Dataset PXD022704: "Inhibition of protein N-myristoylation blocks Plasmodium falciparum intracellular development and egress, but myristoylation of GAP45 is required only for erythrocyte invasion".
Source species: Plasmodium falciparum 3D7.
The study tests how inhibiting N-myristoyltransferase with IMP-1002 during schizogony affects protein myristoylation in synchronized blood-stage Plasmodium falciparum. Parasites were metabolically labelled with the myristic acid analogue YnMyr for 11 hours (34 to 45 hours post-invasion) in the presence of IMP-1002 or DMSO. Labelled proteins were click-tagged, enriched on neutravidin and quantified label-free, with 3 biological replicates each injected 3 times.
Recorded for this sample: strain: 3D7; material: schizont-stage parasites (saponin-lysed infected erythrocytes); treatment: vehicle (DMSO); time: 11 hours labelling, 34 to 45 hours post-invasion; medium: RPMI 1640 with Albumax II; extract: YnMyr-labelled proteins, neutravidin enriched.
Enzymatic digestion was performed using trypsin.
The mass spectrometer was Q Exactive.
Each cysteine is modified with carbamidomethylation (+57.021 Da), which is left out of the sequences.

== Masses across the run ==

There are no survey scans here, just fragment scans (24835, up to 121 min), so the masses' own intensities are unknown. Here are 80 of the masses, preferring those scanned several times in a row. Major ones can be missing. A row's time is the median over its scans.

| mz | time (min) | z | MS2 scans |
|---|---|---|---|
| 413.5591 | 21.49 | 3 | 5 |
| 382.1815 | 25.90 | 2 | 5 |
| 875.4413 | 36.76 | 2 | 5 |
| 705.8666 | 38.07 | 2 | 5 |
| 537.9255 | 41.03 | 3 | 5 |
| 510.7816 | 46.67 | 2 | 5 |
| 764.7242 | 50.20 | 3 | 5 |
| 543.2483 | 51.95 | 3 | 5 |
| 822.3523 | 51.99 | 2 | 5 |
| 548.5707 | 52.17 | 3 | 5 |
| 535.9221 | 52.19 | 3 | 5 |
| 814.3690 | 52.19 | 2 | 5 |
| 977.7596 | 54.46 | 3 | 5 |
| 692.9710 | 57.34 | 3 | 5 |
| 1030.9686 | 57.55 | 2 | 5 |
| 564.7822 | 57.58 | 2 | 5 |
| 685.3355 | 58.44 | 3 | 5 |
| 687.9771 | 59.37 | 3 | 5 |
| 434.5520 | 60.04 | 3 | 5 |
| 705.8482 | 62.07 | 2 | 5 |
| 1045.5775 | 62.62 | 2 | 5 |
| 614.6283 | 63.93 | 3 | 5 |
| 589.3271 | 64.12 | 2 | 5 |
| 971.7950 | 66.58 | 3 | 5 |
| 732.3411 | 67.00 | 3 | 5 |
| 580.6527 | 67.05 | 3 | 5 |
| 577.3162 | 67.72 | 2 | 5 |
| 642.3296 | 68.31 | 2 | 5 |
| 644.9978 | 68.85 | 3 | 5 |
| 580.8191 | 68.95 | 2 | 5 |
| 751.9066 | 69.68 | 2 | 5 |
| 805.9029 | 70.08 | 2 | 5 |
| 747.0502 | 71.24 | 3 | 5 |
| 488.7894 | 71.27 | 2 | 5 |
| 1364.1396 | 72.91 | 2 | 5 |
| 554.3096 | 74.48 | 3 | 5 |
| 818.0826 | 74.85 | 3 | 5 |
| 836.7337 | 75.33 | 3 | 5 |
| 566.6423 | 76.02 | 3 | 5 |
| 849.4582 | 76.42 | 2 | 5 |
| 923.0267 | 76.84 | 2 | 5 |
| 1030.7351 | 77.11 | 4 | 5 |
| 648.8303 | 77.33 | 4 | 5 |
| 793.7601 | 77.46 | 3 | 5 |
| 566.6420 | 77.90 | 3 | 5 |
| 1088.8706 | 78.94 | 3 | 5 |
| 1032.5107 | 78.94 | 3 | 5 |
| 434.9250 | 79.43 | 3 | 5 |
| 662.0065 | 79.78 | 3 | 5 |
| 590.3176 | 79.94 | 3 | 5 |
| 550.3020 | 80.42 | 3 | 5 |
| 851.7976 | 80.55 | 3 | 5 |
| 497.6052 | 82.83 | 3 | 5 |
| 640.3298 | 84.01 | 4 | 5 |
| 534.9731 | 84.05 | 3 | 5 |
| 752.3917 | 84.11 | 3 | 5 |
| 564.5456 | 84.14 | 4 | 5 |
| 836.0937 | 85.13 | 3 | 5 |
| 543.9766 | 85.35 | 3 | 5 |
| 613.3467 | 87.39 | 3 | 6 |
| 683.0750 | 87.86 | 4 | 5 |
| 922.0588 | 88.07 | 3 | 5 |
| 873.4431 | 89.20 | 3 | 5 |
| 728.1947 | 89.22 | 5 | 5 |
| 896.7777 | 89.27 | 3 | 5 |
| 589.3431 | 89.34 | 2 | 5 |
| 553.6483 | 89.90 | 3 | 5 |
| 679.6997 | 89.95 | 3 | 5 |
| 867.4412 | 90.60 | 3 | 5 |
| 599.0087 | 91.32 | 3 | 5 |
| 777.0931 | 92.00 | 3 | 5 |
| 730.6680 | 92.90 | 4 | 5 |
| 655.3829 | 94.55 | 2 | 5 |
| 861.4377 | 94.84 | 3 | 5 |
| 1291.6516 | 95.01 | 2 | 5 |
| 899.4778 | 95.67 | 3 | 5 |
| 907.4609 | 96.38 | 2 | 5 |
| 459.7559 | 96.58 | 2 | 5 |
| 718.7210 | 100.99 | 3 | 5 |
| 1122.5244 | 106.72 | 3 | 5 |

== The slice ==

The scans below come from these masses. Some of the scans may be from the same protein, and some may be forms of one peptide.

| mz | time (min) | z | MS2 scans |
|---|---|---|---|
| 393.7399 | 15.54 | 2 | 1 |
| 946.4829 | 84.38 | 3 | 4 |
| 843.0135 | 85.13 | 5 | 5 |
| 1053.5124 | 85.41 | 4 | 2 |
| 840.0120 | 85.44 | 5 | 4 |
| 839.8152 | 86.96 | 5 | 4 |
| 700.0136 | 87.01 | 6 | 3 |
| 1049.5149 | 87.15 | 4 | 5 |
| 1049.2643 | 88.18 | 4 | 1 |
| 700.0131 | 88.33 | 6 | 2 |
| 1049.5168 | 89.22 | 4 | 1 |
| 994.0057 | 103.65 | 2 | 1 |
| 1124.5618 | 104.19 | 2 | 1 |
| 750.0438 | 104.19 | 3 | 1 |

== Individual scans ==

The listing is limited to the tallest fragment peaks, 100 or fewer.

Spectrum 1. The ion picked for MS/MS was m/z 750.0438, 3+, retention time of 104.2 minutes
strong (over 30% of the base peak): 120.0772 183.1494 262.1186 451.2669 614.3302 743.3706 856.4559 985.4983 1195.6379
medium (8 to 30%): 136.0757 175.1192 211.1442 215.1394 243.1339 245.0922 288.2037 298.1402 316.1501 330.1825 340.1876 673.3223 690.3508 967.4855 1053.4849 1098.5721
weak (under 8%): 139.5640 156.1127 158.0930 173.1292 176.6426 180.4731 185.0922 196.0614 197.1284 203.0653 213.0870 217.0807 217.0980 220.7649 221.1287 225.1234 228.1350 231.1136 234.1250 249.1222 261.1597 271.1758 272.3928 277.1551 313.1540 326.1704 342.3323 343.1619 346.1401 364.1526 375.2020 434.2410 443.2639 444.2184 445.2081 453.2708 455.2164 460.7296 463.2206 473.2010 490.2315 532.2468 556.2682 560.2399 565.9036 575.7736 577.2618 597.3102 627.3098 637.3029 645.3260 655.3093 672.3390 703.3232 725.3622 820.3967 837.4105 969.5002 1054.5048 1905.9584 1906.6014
Possible peptides: {"FNIDSLFTDPLELEYYLR": "firm"}
Protein: Merozoite surface protein 1 (MSP1, Q8I0U8)
Peak identities:
985.4983  y7
856.4559  y6
614.3302  y4
1195.6379  y9
743.3706  y5
262.1186  b2
451.2669  y3
183.1494  int PL-CO
340.1876  int PLE
175.1192  y1
211.1442  int PL
1098.5721  y8
288.2037  y2
298.1402  int IDS-H2O
136.0757  imm(Y)
690.3508  b6
243.1339  int LE
673.3223  b6-NH3
316.1501  int IDS
1053.4849  b9
245.0922  b2-NH3
967.4855  y7-H2O
215.1394  int LE-CO
577.2618  b5
490.2315  b4
725.3622  y5-H2O
375.2020  b3
346.1401  int FTD-H2O
434.2410  y3-NH3
453.2708  int PLEL
820.3967  b7-NH3
672.3390  b6-H2O
271.1758  y2-NH3
837.4105  b7
364.1526  int FTD
343.1619  int NID
463.2206  int DSLF
231.1136  int FT-H2O
228.1350  int NI
473.2010  b4-NH3
597.3102  y4-NH3
261.1597  int LF
455.2164  int DPLE
213.0870  int DP
560.2399  b5-NH3
185.0922  int DP-CO
234.1250  a2
158.0930  y1-NH3
326.1704  int DPL
249.1222  int FT
277.1551  int YL
217.0807  int TD
225.1234  int LE-H2O
221.1287  int FT-CO
203.0653  int DS

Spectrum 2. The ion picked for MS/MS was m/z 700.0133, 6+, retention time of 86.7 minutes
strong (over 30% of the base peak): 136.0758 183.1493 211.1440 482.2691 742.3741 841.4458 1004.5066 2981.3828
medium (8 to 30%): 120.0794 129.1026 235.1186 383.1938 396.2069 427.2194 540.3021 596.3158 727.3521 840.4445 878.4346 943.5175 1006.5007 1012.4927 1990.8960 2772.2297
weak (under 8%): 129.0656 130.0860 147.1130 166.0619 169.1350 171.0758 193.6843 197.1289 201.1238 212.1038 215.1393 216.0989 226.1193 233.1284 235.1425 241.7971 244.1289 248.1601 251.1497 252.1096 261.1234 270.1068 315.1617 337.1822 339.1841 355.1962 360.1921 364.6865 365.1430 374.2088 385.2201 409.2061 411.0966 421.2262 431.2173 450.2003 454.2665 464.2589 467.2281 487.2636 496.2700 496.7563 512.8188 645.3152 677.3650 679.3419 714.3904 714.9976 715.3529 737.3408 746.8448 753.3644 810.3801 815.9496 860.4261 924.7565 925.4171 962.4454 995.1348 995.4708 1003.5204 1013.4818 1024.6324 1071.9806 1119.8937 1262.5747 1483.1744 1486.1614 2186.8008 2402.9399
Possible peptides: {"VPYPN[+0.9840]GIVYPLPLTDIHNSLAADNDKNSYGDLMNPHTK": "good"}
Protein: Merozoite surface protein 1 (MSP1, Q8I0U8)
Peak identities:
136.0758  imm(Y)
841.4458  b8
183.1493  int PL-CO
1004.5066  b9
482.2691  y4
2981.3828  y27
211.1440  int PL
742.3741  b7
727.3521  y6
427.2194  int PLTD
596.3158  y5
840.4445  y7
1990.8960  y18
129.1026  y1-H2O
235.1186  int PH
383.1938  int PN[+0.9840]GI
540.3021  int PLTDI
1012.4927  y9
215.1393  int LT
261.1234  int PY
248.1601  y2
233.1284  y4-NH3++
677.3650  int PLTDIH
385.2201  y3
810.3801  y14++
251.1497  int IH
1262.5747  y11
464.2589  y4-H2O
360.1921  b3
467.2281  int TDIH
201.1238  int SL
270.1068  int PN[+0.9840]G
995.4708  y9-NH3
374.2088  int YPL
169.1350  a2
147.1130  y1
244.1289  int DK
212.1038  int NP
365.1430  int NSY
252.1096  int HN
197.1289  b2
130.0860  y1-NH3

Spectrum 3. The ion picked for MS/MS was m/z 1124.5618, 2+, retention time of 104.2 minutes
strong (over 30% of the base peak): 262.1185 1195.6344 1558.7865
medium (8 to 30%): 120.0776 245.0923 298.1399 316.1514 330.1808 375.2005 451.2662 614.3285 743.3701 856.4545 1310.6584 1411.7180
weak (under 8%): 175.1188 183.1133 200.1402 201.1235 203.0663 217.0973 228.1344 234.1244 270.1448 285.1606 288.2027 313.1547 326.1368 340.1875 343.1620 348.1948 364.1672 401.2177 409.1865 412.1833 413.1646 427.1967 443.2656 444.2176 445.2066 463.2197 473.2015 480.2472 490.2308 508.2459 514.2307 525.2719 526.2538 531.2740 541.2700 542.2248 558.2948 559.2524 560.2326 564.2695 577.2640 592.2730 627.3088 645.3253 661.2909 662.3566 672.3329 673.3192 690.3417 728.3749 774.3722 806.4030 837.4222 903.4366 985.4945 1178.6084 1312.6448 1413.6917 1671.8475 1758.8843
Same neutral mass as scan 1, in a different charge state and at about the same time. Recurring here: scan 1's y1, y2, y3, y4, y5, y6, y7 and y9.
Possible peptides: {"FNIDSLFTDPLELEYYLR": "firm"}
Protein: Merozoite surface protein 1 (MSP1, Q8I0U8)
Peak identities:
1195.6344  y9
262.1185  b2
1558.7865  y12
1411.7180  y11
1310.6584  y10
614.3285  y4
856.4545  y6
298.1399  int IDS-H2O
451.2662  y3
316.1514  int IDS
375.2005  b3
743.3701  y5
245.0923  b2-NH3
490.2308  b4
577.2640  b5
673.3192  b6-NH3
175.1188  y1
985.4945  y7
690.3417  b6
560.2326  b5-NH3
473.2015  b4-NH3
343.1620  int NID
463.2197  int DSLF
288.2027  y2
228.1344  int NI
1671.8475  y13
200.1402  int NI-CO
559.2524  b5-H2O
672.3329  b6-H2O
234.1244  a2
201.1235  int SL
1758.8843  y14
1178.6084  y9-NH3
340.1875  int PLE
837.4222  b7
183.1133  int SL-H2O
203.0663  int DS

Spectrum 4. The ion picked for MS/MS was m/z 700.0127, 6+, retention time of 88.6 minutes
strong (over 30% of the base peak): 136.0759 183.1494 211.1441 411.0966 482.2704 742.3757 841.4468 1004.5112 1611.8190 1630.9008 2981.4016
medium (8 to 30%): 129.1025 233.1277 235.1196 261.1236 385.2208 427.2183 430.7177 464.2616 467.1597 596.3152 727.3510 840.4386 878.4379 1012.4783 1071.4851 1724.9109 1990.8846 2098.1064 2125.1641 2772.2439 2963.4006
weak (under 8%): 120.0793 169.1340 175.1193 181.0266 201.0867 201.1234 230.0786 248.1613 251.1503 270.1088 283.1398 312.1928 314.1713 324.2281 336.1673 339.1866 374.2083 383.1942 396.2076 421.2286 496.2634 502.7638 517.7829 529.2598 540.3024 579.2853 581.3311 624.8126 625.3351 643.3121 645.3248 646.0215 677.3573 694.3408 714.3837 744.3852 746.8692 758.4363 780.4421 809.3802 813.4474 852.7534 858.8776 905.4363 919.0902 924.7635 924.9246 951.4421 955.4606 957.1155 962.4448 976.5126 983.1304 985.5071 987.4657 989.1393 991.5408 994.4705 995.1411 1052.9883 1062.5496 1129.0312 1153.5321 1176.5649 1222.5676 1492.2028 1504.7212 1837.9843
The same precursor as scan 2, but 2 min later. Recurring here: scan 2's y3, y4, y5, y6, y7, y9, y18 and y27.
Possible peptides: {"VPYPN[+0.9840]GIVYPLPLTDIHNSLAADNDKNSYGDLMNPHTK": "fair"}
Protein: Merozoite surface protein 1 (MSP1, Q8I0U8), if the peptide is right
Peak identities:
841.4468  b8
136.0759  imm(Y)
183.1494  int PL-CO
2981.4016  y27
482.2704  y4
1004.5112  b9
742.3757  b7
211.1441  int PL
1990.8846  y18
427.2183  int PLTD
727.3510  y6
2963.4006  y27-H2O
596.3152  y5
1012.4783  y9
261.1236  int PY
129.1025  y1-H2O
464.2616  y4-H2O
235.1196  int PH
840.4386  y7
233.1277  y4-NH3++
385.2208  y3
383.1942  int PN[+0.9840]GI
248.1613  y2
374.2083  int YPL
324.2281  int LPL
645.3248  int PN[+0.9840]GIVY
643.3121  int PYPN[+0.9840]GI
1504.7212  y13
813.4474  a8
677.3573  int PLTDIH
994.4705  y27+++
270.1088  int PN[+0.9840]G
336.1673  int PHT
858.8776  y15-NH3++
540.3024  int PLTDI
169.1340  a2
955.4606  y8
201.1234  int SL
714.3837  a7
251.1503  int IH
976.5126  a9
312.1928  int PLT
230.0786  int DN
924.9246  y16++
579.2853  y5-NH3
987.4657  b9-NH3

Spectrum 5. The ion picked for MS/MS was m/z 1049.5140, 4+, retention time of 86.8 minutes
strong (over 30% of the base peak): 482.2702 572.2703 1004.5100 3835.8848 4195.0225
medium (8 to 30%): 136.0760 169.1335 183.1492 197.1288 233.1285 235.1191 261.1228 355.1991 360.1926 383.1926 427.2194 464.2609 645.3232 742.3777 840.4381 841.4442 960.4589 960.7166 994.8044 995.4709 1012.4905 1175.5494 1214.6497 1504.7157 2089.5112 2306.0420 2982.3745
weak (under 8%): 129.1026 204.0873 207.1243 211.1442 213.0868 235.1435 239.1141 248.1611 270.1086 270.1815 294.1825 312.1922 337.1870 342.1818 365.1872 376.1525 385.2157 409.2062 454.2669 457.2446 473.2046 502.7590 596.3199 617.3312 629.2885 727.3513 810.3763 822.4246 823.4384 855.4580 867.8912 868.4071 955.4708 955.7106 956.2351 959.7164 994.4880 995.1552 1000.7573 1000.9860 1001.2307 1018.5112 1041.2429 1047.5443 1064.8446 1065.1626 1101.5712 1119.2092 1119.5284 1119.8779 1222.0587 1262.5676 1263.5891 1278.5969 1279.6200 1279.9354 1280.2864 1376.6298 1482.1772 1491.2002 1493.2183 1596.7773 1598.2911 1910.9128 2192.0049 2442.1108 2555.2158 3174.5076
The same neutral mass as scan 2, in a different charge state and at about the same time. Recurring here: that scan's y3, y4, y5, y6, y7, y9, y11 and y14++.
Possible peptides: {"VPYPN[+0.9840]GIVYPLPLTDIHNSLAADNDKNSYGDLMNPHTK": "firm"}
Protein: Merozoite surface protein 1 (MSP1, Q8I0U8)
Peak identities:
4195.0225  precursor
482.2702  y4
3835.8848  y35
1004.5100  b9
572.2703  b5
841.4442  b8
136.0760  imm(Y)
1214.6497  b11
197.1288  b2
645.3232  int PN[+0.9840]GIVY
360.1926  b3
427.2194  int PLTD
840.4381  y7
383.1926  int PN[+0.9840]GI
235.1191  int PH
1012.4905  y9
742.3777  b7
233.1285  y4-NH3++
183.1492  int PL-CO
1504.7157  y13
1175.5494  y10
169.1335  a2
261.1228  int PY
464.2609  y4-H2O
995.4709  y9-NH3
1262.5676  y11
1376.6298  y12
994.4880  y27+++
596.3199  y5
270.1815  int GIV
129.1026  y1-H2O
385.2157  y3
248.1611  y2
211.1442  int PL
2442.1108  y22
727.3513  y6
3174.5076  y29-NH3
959.7164  y35++++
270.1086  int PN[+0.9840]G
2555.2158  y23
955.4708  y8
1491.2002  y27++
473.2046  int PYPN[+0.9840]
1101.5712  b10
312.1922  int PLT
1119.2092  b31+++
457.2446  b4
376.1525  int YPN[+0.9840]
823.4384  b8-H2O
207.1243  int PH-CO
822.4246  y7-H2O
810.3763  y14++
342.1818  b3-H2O
213.0868  int PN[+0.9840]
239.1141  int HT
294.1825  int PLT-H2O
629.2885  b6

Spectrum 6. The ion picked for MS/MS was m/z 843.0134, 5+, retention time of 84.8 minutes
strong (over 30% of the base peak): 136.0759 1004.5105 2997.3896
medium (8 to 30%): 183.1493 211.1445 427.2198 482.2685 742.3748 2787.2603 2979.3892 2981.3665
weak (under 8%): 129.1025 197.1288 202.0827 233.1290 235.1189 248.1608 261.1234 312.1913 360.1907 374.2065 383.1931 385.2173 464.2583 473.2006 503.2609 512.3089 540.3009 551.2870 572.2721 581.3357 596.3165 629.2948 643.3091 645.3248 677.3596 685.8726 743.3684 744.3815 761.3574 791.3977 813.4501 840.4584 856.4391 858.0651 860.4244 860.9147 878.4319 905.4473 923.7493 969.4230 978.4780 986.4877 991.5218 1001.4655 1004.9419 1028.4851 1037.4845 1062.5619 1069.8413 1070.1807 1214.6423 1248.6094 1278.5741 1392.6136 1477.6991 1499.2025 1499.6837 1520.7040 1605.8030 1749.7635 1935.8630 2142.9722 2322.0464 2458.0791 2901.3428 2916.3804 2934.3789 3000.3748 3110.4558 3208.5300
Against scan 2, this peptide measures about 15.99 Da heavier. The peaks in common include scan 2's b2, b3, b7, b9, y2, y3, y4 and y5. Moved by the same mass: scan 2's y7 to 856.4391, y9 to 1028.4851, y11 to 1278.5741, y27 to 2997.3896.
Possible peptides: {"VPYPN[+0.9840]GIVYPLPLTDIHNSLAADNDKNSYGDLM[+15.9949]NPHTK": "good"}
Protein: Merozoite surface protein 1 (MSP1, Q8I0U8)
Peak identities:
2997.3896  y27
1004.5105  b9
136.0759  imm(Y)
183.1493  int PL-CO
2979.3892  y27-H2O
482.2685  y4
742.3748  b7
211.1445  int PL
427.2198  int PLTD
2787.2603  y25
1028.4851  y9
856.4391  y7
1499.2025  y27++
1214.6423  b11
677.3596  int PLTDIH
540.3009  int PLTDI
572.2721  b5
1070.1807  y29+++ isotope
645.3248  int PN[+0.9840]GIVY
383.1931  int PN[+0.9840]GI
978.4780  b27+++
643.3091  int PYPN[+0.9840]GI
3110.4558  y28
248.1608  y2
2458.0791  y22
629.2948  b6
202.0827  int NS
464.2583  y4-H2O
261.1234  int PY
596.3165  y5
129.1025  y1-H2O
1935.8630  y17
235.1189  int PH
1278.5741  y11
385.2173  y3
197.1288  b2
312.1913  int PLT
1520.7040  y13
1749.7635  y15
986.4877  b9-H2O
374.2065  int YPL
1392.6136  y12
360.1907  b3
473.2006  int PYPN[+0.9840]
1037.4845  y28+++
1069.8413  y29+++
233.1290  y4-NH3++

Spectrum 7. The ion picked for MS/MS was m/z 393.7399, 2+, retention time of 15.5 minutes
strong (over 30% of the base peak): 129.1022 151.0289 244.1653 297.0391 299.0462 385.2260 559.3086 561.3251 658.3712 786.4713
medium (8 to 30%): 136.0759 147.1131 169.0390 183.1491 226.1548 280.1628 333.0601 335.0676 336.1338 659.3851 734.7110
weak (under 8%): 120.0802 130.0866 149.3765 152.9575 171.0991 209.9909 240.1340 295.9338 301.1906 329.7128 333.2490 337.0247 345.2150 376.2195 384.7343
Possible peptides: {"KVDVTPK": "good"}
Protein: Merozoite surface protein 1 (MSP1, Q8I0U8)
Peak identities:
129.1022  y1-H2O
244.1653  y2
786.4713  precursor
385.2260  precursor-NH3++
658.3712  y6
559.3086  y5
280.1628  y5++
147.1131  y1
226.1548  y2-H2O
130.0866  y1-NH3
345.2150  y3
384.7343  precursor-H2O++

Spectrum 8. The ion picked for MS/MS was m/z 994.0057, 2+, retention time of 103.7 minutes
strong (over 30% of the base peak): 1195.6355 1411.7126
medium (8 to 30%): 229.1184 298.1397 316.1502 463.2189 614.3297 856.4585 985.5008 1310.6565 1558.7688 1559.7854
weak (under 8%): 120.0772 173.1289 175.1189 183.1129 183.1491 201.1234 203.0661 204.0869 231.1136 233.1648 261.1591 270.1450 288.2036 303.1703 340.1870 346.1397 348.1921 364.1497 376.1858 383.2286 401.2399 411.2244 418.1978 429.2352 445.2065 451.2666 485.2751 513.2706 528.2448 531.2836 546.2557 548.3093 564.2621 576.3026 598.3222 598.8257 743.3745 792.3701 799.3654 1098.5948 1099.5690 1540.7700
Compared with scan 3, this peptide measures about 261.11 Da lighter. Shared peaks include that scan's y4, y5, y6, y7, y9, y10, y11 and y12. Shifted by that mass: scan 3's b4 to 229.1184 (b2 here), b5 to 316.1502 (b3 here), b6 to 429.2352 (b4 here), b7 to 576.3026 (b5 here).
Possible peptides: {"IDSLFTDPLELEYYLR": "firm"}
Protein: Merozoite surface protein 1 (MSP1, Q8I0U8)
Peak identities:
1195.6355  y9
1411.7126  y11
298.1397  b3-H2O
316.1502  b3
1310.6565  y10
856.4585  y6
1559.7854  y12 isotope
229.1184  b2
614.3297  y4
1558.7688  y12
463.2189  int DSLF
985.5008  y7
743.3745  y5
451.2666  y3
411.2244  b4-H2O
201.1234  a2
401.2399  a4
233.1648  int LF-CO
261.1591  int LF
175.1189  y1
348.1921  int SLF
288.2036  y2
364.1497  int FTD
346.1397  int FTD-H2O
340.1870  int PLE
429.2352  b4
548.3093  a5
576.3026  b5
203.0661  int DS
1540.7700  y12-H2O
792.3701  b7
598.3222  y9++

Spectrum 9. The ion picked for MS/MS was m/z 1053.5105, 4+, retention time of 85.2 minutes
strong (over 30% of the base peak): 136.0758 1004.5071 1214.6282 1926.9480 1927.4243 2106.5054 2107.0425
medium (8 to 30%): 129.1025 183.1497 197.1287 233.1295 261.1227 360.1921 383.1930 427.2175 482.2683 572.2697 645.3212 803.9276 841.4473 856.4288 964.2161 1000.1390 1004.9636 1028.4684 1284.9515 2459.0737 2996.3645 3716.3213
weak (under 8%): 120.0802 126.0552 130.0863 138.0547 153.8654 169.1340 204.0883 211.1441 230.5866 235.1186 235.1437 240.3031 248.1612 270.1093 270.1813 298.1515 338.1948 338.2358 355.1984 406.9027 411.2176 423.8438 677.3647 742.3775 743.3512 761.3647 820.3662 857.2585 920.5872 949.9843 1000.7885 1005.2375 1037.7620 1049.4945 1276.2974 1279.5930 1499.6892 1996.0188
Same neutral mass as scan 6, in a different charge state and at about the same time. Shared peaks include scan 6's b5, b7, b9, b11, y2, y4, y7 and y9.
Possible peptides: {"VPYPN[+0.9840]GIVYPLPLTDIHNSLAADNDKNSYGDLM[+15.9949]NPHTK": "good"}
Protein: Merozoite surface protein 1 (MSP1, Q8I0U8)
Peak identities:
1004.5071  b9
1214.6282  b11
136.0758  imm(Y)
482.2683  y4
197.1287  b2
572.2697  b5
360.1921  b3
841.4473  b8
645.3212  int PN[+0.9840]GIVY
383.1930  int PN[+0.9840]GI
856.4288  y7
427.2175  int PLTD
1028.4684  y9
233.1295  y4-NH3++
129.1025  y1-H2O
742.3775  b7
743.3512  y6
169.1340  a2
270.1093  int PN[+0.9840]G
248.1612  y2
1276.2974  b35+++
270.1813  int GIV
677.3647  int PLTDIH
130.0863  y1-NH3

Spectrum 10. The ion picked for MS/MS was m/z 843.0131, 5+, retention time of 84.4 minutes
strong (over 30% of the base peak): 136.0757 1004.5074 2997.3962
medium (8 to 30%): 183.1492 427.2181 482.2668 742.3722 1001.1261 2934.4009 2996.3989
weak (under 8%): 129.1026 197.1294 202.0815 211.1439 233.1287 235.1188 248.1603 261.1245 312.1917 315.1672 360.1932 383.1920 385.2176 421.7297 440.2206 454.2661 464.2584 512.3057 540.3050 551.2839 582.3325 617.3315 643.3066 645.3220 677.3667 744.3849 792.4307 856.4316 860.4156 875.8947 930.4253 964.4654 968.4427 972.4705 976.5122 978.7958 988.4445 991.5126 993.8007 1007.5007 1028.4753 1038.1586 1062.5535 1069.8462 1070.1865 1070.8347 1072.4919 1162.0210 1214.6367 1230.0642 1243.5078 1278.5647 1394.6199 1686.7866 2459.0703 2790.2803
The same precursor as scan 6 and at about the same time. The peaks in common include scan 6's y2, y3, y4, y7, y9, y11, y27 and y29+++.
Possible peptides: {"VPYPN[+0.9840]GIVYPLPLTDIHNSLAADNDKNSYGDLM[+15.9949]NPHTK": "good"}
Protein: Merozoite surface protein 1 (MSP1, Q8I0U8)
Peak identities:
2997.3962  y27
1004.5074  b9
136.0757  imm(Y)
742.3722  b7
183.1492  int PL-CO
482.2668  y4
427.2181  int PLTD
211.1439  int PL
1214.6367  b11
1028.4753  y9
645.3220  int PN[+0.9840]GIVY
235.1188  int PH
385.2176  y3
976.5122  a9
248.1603  y2
1070.1865  y29+++ isotope
261.1245  int PY
856.4316  y7
129.1026  y1-H2O
233.1287  y4-NH3++
464.2584  y4-H2O
643.3066  int PYPN[+0.9840]GI
1278.5647  y11
312.1917  int PLT
202.0815  int NS
360.1932  b3
792.4307  y7-CH4SO
968.4427  y17++
197.1294  b2
1007.5007  b28+++
315.1672  int NSL
383.1920  int PN[+0.9840]GI
1069.8462  y29+++

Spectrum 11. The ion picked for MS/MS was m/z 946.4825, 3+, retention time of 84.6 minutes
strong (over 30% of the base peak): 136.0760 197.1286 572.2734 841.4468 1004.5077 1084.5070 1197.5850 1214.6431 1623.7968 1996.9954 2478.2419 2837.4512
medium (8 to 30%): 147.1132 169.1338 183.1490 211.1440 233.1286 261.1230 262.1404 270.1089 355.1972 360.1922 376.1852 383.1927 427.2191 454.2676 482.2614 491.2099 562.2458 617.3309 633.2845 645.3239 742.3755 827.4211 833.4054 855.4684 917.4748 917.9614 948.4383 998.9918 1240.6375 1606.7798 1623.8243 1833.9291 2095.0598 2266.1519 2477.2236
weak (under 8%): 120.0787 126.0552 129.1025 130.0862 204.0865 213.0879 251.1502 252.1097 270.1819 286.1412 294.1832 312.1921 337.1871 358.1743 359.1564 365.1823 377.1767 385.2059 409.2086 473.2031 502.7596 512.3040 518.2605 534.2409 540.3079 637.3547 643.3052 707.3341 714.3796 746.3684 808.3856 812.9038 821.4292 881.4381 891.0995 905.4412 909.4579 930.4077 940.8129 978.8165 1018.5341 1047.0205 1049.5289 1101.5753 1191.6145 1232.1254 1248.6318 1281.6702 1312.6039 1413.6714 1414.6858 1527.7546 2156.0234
Relative to scan 5, the neutral mass is about 1357.60 Da lighter. Shared peaks include scan 5's b2, b3, b5, b7, b8, b9, b10 and b11. Moved by the same mass: scan 5's y13 to 147.1132 (y1 here), y22 to 1084.5070 (y10 here), y35 to 2478.2419 (y23 here).
Possible peptides: {"VPYPN[+0.9840]GIVYPLPLTDIHNSLAADNDK": "firm"}
Protein: Merozoite surface protein 1 (MSP1, Q8I0U8)
Peak identities:
2478.2419  y23
1623.7968  y15
1084.5070  y10
1004.5077  b9
197.1286  b2
2837.4512  precursor
136.0760  imm(Y)
1214.6431  b11
1996.9954  y18
841.4468  b8
572.2734  b5
1197.5850  y11
645.3239  int PN[+0.9840]GIVY
360.1922  b3
482.2614  int PN[+0.9840]GIV
383.1927  int PN[+0.9840]GI
917.4748  y17++
1833.9291  y17
2266.1519  y21
833.4054  y8
1623.8243  b15-NH3
427.2191  int PLTD
376.1852  y3
169.1338  a2
262.1404  y2
233.1286  int PY-CO
633.2845  y6
562.2458  y5
742.3755  b7
183.1490  int PL-CO
261.1230  int PY
491.2099  y4
998.9918  y18++
211.1440  int PL
270.1089  int PN[+0.9840]G
1606.7798  y15-NH3
147.1132  y1
270.1819  int GIV
129.1025  y1-H2O
746.3684  y7
473.2031  y4-H2O
130.0862  y1-NH3
707.3341  y13++
1101.5753  b10
294.1832  int PLT-H2O
714.3796  a7
1414.6858  y13 isotope
252.1097  int HN
940.8129  precursor-NH3+++
1312.6039  y12
312.1921  int PLT
251.1502  int IH
1413.6714  y13
643.3052  int PYPN[+0.9840]GI
213.0879  int PN[+0.9840]
286.1412  int N[+0.9840]GI
359.1564  y3-NH3
637.3547  int PLPLTD
385.2059  int N[+0.9840]GIV
534.2409  y10-NH3++
930.4077  y9-NH3
358.1743  y3-H2O

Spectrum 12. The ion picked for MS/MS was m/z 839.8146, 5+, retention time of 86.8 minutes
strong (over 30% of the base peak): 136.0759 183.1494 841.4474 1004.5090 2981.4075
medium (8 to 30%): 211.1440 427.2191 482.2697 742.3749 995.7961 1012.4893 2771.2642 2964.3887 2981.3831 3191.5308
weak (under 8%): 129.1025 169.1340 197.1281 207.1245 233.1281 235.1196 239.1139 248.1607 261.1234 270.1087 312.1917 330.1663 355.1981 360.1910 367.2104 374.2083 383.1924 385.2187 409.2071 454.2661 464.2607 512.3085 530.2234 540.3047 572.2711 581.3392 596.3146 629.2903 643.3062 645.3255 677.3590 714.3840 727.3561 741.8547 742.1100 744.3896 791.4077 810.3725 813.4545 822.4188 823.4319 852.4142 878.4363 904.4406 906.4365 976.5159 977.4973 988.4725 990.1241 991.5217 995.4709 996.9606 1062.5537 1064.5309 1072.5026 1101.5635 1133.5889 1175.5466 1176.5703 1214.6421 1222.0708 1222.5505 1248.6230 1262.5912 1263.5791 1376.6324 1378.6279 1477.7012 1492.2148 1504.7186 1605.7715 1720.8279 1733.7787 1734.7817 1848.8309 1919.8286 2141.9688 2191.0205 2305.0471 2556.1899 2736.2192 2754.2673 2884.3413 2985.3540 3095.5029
Same neutral mass as scan 2, in a different charge state and at about the same time. Recurring here: that scan's y3, y4, y5, y6, y9, y11, y14++ and y27.
Possible peptides: {"VPYPN[+0.9840]GIVYPLPLTDIHNSLAADNDKNSYGDLMNPHTK": "firm"}
Protein: Merozoite surface protein 1 (MSP1, Q8I0U8)
Peak identities:
2981.4075  y27
1004.5090  b9
841.4474  b8
136.0759  imm(Y)
183.1494  int PL-CO
482.2697  y4
2964.3887  y27-NH3
742.3749  b7
211.1440  int PL
427.2191  int PLTD
1012.4893  y9
2771.2642  y25
3191.5308  y29
2305.0471  y21
727.3561  y6
596.3146  y5
235.1196  int PH
572.2711  b5
464.2607  y4-H2O
1101.5635  b10
645.3255  int PN[+0.9840]GIVY
248.1607  y2
385.2187  y3
1376.6324  y12
383.1924  int PN[+0.9840]GI
540.3047  int PLTDI
677.3590  int PLTDIH
261.1234  int PY
2754.2673  y25-NH3
1504.7186  y13
1214.6421  b11
2884.3413  y26
1919.8286  y17
1734.7817  y15 isotope
1262.5912  y11
312.1917  int PLT
1848.8309  y16
976.5159  a9
233.1281  y4-NH3++
197.1281  b2
2191.0205  y20
813.4545  a8
629.2903  b6
1064.5309  y29+++
129.1025  y1-H2O
643.3062  int PYPN[+0.9840]GI
1733.7787  y15
995.4709  y9-NH3
823.4319  b8-H2O
367.2104  y3-H2O
852.4142  y23+++
810.3725  y14++
1175.5466  y10
360.1910  b3
822.4188  y7-H2O
714.3840  a7
374.2083  int YPL
169.1340  a2
270.1087  int PN[+0.9840]G
207.1245  int PH-CO
530.2234  int PYPN[+0.9840]G
239.1139  int HT
330.1663  int LTD

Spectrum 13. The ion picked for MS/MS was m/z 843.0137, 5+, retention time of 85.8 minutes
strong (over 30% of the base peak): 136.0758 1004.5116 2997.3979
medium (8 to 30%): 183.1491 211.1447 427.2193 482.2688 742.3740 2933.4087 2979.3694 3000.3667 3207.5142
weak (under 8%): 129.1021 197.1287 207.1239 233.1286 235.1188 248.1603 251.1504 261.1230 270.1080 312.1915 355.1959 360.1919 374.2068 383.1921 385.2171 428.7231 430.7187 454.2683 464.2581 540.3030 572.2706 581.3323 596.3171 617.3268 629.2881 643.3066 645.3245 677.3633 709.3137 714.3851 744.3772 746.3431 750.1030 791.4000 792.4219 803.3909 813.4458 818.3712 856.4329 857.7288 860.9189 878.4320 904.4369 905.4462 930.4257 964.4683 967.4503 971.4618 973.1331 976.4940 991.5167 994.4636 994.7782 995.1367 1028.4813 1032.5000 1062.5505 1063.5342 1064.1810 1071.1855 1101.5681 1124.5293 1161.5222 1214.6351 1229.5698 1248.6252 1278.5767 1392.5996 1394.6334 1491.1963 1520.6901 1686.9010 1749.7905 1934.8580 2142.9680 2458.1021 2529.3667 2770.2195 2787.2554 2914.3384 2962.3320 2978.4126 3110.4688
Same precursor as scan 6. Recurring here: scan 6's y11, y12, y13, y15, y22, y25, y27 and y28.
Possible peptides: {"VPYPN[+0.9840]GIVYPLPLTDIHNSLAADNDKNSYGDLM[+15.9949]NPHTK": "good"}
Protein: Merozoite surface protein 1 (MSP1, Q8I0U8)
Peak identities:
2997.3979  y27
1004.5116  b9
136.0758  imm(Y)
183.1491  int PL-CO
2933.4087  y27-CH4SO
482.2688  y4
742.3740  b7
2979.3694  y27-H2O
427.2193  int PLTD
211.1447  int PL
3207.5142  y29
1028.4813  y9
1214.6351  b11
2787.2554  y25
3110.4688  y28
645.3245  int PN[+0.9840]GIVY
383.1921  int PN[+0.9840]GI
856.4329  y7
1101.5681  b10
261.1230  int PY
235.1188  int PH
677.3633  int PLTDIH
596.3171  y5
643.3066  int PYPN[+0.9840]GI
197.1287  b2
540.3030  int PLTDI
572.2706  b5
233.1286  y4-NH3++
1520.6901  y13
248.1603  y2
2458.1021  y22
464.2581  y4-H2O
1749.7905  y15
129.1021  y1-H2O
270.1080  int PN[+0.9840]G
1278.5767  y11
2770.2195  y25-NH3
251.1504  int IH
385.2171  y3
312.1915  int PLT
971.4618  y8
374.2068  int YPL
818.3712  y14++
360.1919  b3
428.7231  y7++
629.2881  b6
967.4503  y26+++
1392.5996  y12
207.1239  int PH-CO
1229.5698  y22++
857.7288  y23+++
714.3851  a7

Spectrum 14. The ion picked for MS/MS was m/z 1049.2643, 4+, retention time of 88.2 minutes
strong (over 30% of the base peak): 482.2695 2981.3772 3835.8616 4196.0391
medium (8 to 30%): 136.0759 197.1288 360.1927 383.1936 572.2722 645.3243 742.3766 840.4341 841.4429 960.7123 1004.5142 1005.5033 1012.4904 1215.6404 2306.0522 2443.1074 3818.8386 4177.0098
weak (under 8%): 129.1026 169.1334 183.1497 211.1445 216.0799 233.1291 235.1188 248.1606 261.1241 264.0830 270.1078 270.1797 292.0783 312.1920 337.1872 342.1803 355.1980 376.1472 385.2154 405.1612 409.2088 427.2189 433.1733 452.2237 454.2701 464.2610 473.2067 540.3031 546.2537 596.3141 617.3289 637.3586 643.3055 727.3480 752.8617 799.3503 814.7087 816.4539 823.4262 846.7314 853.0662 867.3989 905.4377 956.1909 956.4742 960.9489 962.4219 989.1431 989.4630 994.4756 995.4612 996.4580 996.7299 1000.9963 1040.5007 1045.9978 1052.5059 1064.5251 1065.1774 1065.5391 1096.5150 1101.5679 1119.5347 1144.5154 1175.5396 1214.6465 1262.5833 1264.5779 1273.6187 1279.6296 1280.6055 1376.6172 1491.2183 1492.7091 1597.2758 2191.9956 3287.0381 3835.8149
Compared with scan 5, the neutral mass is about 1.00 Da lighter. Recurring here: scan 5's y6, y7, y9, y10, y11, y12, y27++ and y27+++.
Possible peptides: {"VPYPNGIVYPLPLTDIHNSLAADNDKNSYGDLMNPHTK": "good"}
Protein: Merozoite surface protein 1 (MSP1, Q8I0U8)
Peak identities:
2981.3772  y27
482.2695  y4
136.0759  imm(Y)
197.1288  b2
1012.4904  y9
840.4341  y7
360.1927  b3
169.1334  a2
427.2189  int PLTD
233.1291  y4-NH3++
1262.5833  y11
994.4756  y27+++
248.1606  y2
464.2610  y4-H2O
129.1026  y1-H2O
385.2154  y3
596.3141  y5
1279.6296  b24-NH3++
1175.5396  y10
752.8617  y13++
867.3989  y15++
814.7087  y22+++
995.4612  y9-NH3
540.3031  int PLTDI
1491.2183  y27++
1376.6172  y12
1052.5059  y19++
270.1797  int GIV
1144.5154  y21-NH3++
312.1920  int PLT
1064.5251  y29+++
452.2237  int IHNS
727.3480  y6
637.3586  int PLPLTD
342.1803  b3-H2O
823.4262  b8-NH3

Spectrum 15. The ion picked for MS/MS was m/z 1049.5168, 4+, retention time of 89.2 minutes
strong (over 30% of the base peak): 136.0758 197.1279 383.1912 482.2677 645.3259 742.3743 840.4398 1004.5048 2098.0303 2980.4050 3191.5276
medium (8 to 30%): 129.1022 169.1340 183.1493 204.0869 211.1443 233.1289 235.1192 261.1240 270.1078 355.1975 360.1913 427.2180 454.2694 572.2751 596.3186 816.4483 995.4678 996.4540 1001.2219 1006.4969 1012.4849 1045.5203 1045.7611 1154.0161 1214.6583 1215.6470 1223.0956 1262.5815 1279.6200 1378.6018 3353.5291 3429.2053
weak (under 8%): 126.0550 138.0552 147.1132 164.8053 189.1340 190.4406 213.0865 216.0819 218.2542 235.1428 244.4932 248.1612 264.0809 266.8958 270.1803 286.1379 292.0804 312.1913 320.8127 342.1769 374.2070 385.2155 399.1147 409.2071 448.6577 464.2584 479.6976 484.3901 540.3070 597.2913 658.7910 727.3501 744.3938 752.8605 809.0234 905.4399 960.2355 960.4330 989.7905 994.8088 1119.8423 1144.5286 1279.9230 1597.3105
Same neutral mass as scan 12, at another charge, but 2 min later. Recurring here: that scan's y2, y3, y4, y5, y6, y9, y11 and y29.
Possible peptides: {"VPYPN[+0.9840]GIVYPLPLTDIHNSLAADNDKNSYGDLMNPHTK": "good"}
Protein: Merozoite surface protein 1 (MSP1, Q8I0U8)
Peak identities:
482.2677  y4
2098.0303  precursor++
1004.5048  b9
136.0758  imm(Y)
3191.5276  y29
840.4398  y7
645.3259  int PN[+0.9840]GIVY
742.3743  b7
197.1279  b2
383.1912  int PN[+0.9840]GI
235.1192  int PH
1012.4849  y9
233.1289  y4-NH3++
261.1240  int PY
211.1443  int PL
995.4678  y9-NH3
572.2751  b5
360.1913  b3
129.1022  y1-H2O
183.1493  int PL-CO
169.1340  a2
427.2180  int PLTD
1262.5815  y11
1214.6583  b11
596.3186  y5
270.1078  int PN[+0.9840]G
464.2584  y4-H2O
752.8605  y13++
727.3501  y6
1144.5286  y21-NH3++
213.0865  int PN[+0.9840]
960.4330  y17++
248.1612  y2
385.2155  y3
342.1769  b3-H2O
374.2070  int YPL
312.1913  int PLT
286.1379  int N[+0.9840]GI
270.1803  int GIV
147.1132  y1

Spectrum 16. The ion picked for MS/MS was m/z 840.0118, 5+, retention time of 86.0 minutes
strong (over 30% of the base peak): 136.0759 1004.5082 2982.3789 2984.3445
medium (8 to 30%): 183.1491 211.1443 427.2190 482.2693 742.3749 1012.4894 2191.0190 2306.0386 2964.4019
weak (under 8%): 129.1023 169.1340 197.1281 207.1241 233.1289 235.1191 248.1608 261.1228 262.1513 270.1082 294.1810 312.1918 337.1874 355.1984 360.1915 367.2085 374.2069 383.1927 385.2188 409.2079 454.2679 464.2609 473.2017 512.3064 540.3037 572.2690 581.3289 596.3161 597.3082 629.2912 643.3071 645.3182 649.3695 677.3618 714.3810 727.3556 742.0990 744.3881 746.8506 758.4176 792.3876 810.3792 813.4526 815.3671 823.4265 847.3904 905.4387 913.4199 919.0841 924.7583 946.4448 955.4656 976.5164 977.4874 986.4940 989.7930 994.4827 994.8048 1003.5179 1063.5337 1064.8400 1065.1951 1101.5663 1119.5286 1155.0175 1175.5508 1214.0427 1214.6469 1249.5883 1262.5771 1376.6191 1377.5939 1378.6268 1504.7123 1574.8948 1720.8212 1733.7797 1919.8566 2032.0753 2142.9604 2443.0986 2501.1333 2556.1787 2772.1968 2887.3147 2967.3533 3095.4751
Possible peptides: {"VPYPN[+0.9840]GIVYPLPLTDIHNSLAADNDKNSYGDLMNPHTK isolated at M+1": "good"}
Protein: Merozoite surface protein 1 (MSP1, Q8I0U8)
Peak identities:
1004.5082  b9
136.0759  imm(Y)
183.1491  int PL-CO
2964.4019  y27-NH3
482.2693  y4
742.3749  b7
427.2190  int PLTD
211.1443  int PL
2191.0190  y20
1012.4894  y9
677.3618  int PLTDIH
1214.6469  b11
727.3556  y6
235.1191  int PH
383.1927  int PN[+0.9840]GI
385.2188  y3
1733.7797  y15
464.2609  y4-H2O
1262.5771  y11
994.4827  y27+++
596.3161  y5
540.3037  int PLTDI
643.3071  int PYPN[+0.9840]GI
1504.7123  y13
572.2690  b5
261.1228  int PY
129.1023  y1-H2O
248.1608  y2
1101.5663  b10
1919.8566  y17
1175.5508  y10
629.2912  b6
1376.6191  y12
233.1289  y4-NH3++
976.5164  a9
823.4265  b8-H2O
312.1918  int PLT
986.4940  b9-H2O
197.1281  b2
360.1915  b3
270.1082  int PN[+0.9840]G
473.2017  int PYPN[+0.9840]
810.3792  y14++
374.2069  int YPL
367.2085  y3-H2O
714.3810  a7
955.4656  y8
169.1340  a2
294.1810  int PLT-H2O
207.1241  int PH-CO

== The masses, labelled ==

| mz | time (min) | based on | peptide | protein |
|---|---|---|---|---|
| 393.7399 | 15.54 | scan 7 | KVDVTPK | MSP1 |
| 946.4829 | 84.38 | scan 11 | VPYPN[+0.9840]GIVYPLPLTDIHNSLAADNDK | MSP1 |
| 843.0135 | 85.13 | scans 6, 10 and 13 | VPYPN[+0.9840]GIVYPLPLTDIHNSLAADNDKNSYGDLM[+15.9949]NPHTK | MSP1 |
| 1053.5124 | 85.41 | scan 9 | VPYPN[+0.9840]GIVYPLPLTDIHNSLAADNDKNSYGDLM[+15.9949]NPHTK | MSP1 |
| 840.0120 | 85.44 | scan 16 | VPYPN[+0.9840]GIVYPLPLTDIHNSLAADNDKNSYGDLMNPHTK isolated at M+1 | MSP1 |
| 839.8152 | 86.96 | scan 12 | VPYPN[+0.9840]GIVYPLPLTDIHNSLAADNDKNSYGDLMNPHTK | MSP1 |
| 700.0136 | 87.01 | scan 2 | VPYPN[+0.9840]GIVYPLPLTDIHNSLAADNDKNSYGDLMNPHTK | MSP1 |
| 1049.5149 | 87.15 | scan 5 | VPYPN[+0.9840]GIVYPLPLTDIHNSLAADNDKNSYGDLMNPHTK | MSP1 |
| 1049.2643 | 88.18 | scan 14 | VPYPNGIVYPLPLTDIHNSLAADNDKNSYGDLMNPHTK | MSP1 |
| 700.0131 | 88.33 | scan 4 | VPYPN[+0.9840]GIVYPLPLTDIHNSLAADNDKNSYGDLMNPHTK (uncertain) | MSP1, if the peptide is right |
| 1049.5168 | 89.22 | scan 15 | VPYPN[+0.9840]GIVYPLPLTDIHNSLAADNDKNSYGDLMNPHTK | MSP1 |
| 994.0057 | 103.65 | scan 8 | IDSLFTDPLELEYYLR | MSP1 |
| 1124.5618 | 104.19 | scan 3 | FNIDSLFTDPLELEYYLR | MSP1 |
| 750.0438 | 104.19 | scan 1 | FNIDSLFTDPLELEYYLR | MSP1 |

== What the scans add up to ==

- Scans 1, 2, 3, 5, 6, 7, 8, 9, 10, 11, 12, 13, 14, 15 and 16: 5 peptides of Merozoite surface protein 1 (MSP1, Q8I0U8). These scans cover residues 378-395, 400-406 and 419-456 of its 1720 residues. Scan 4 may belong here too.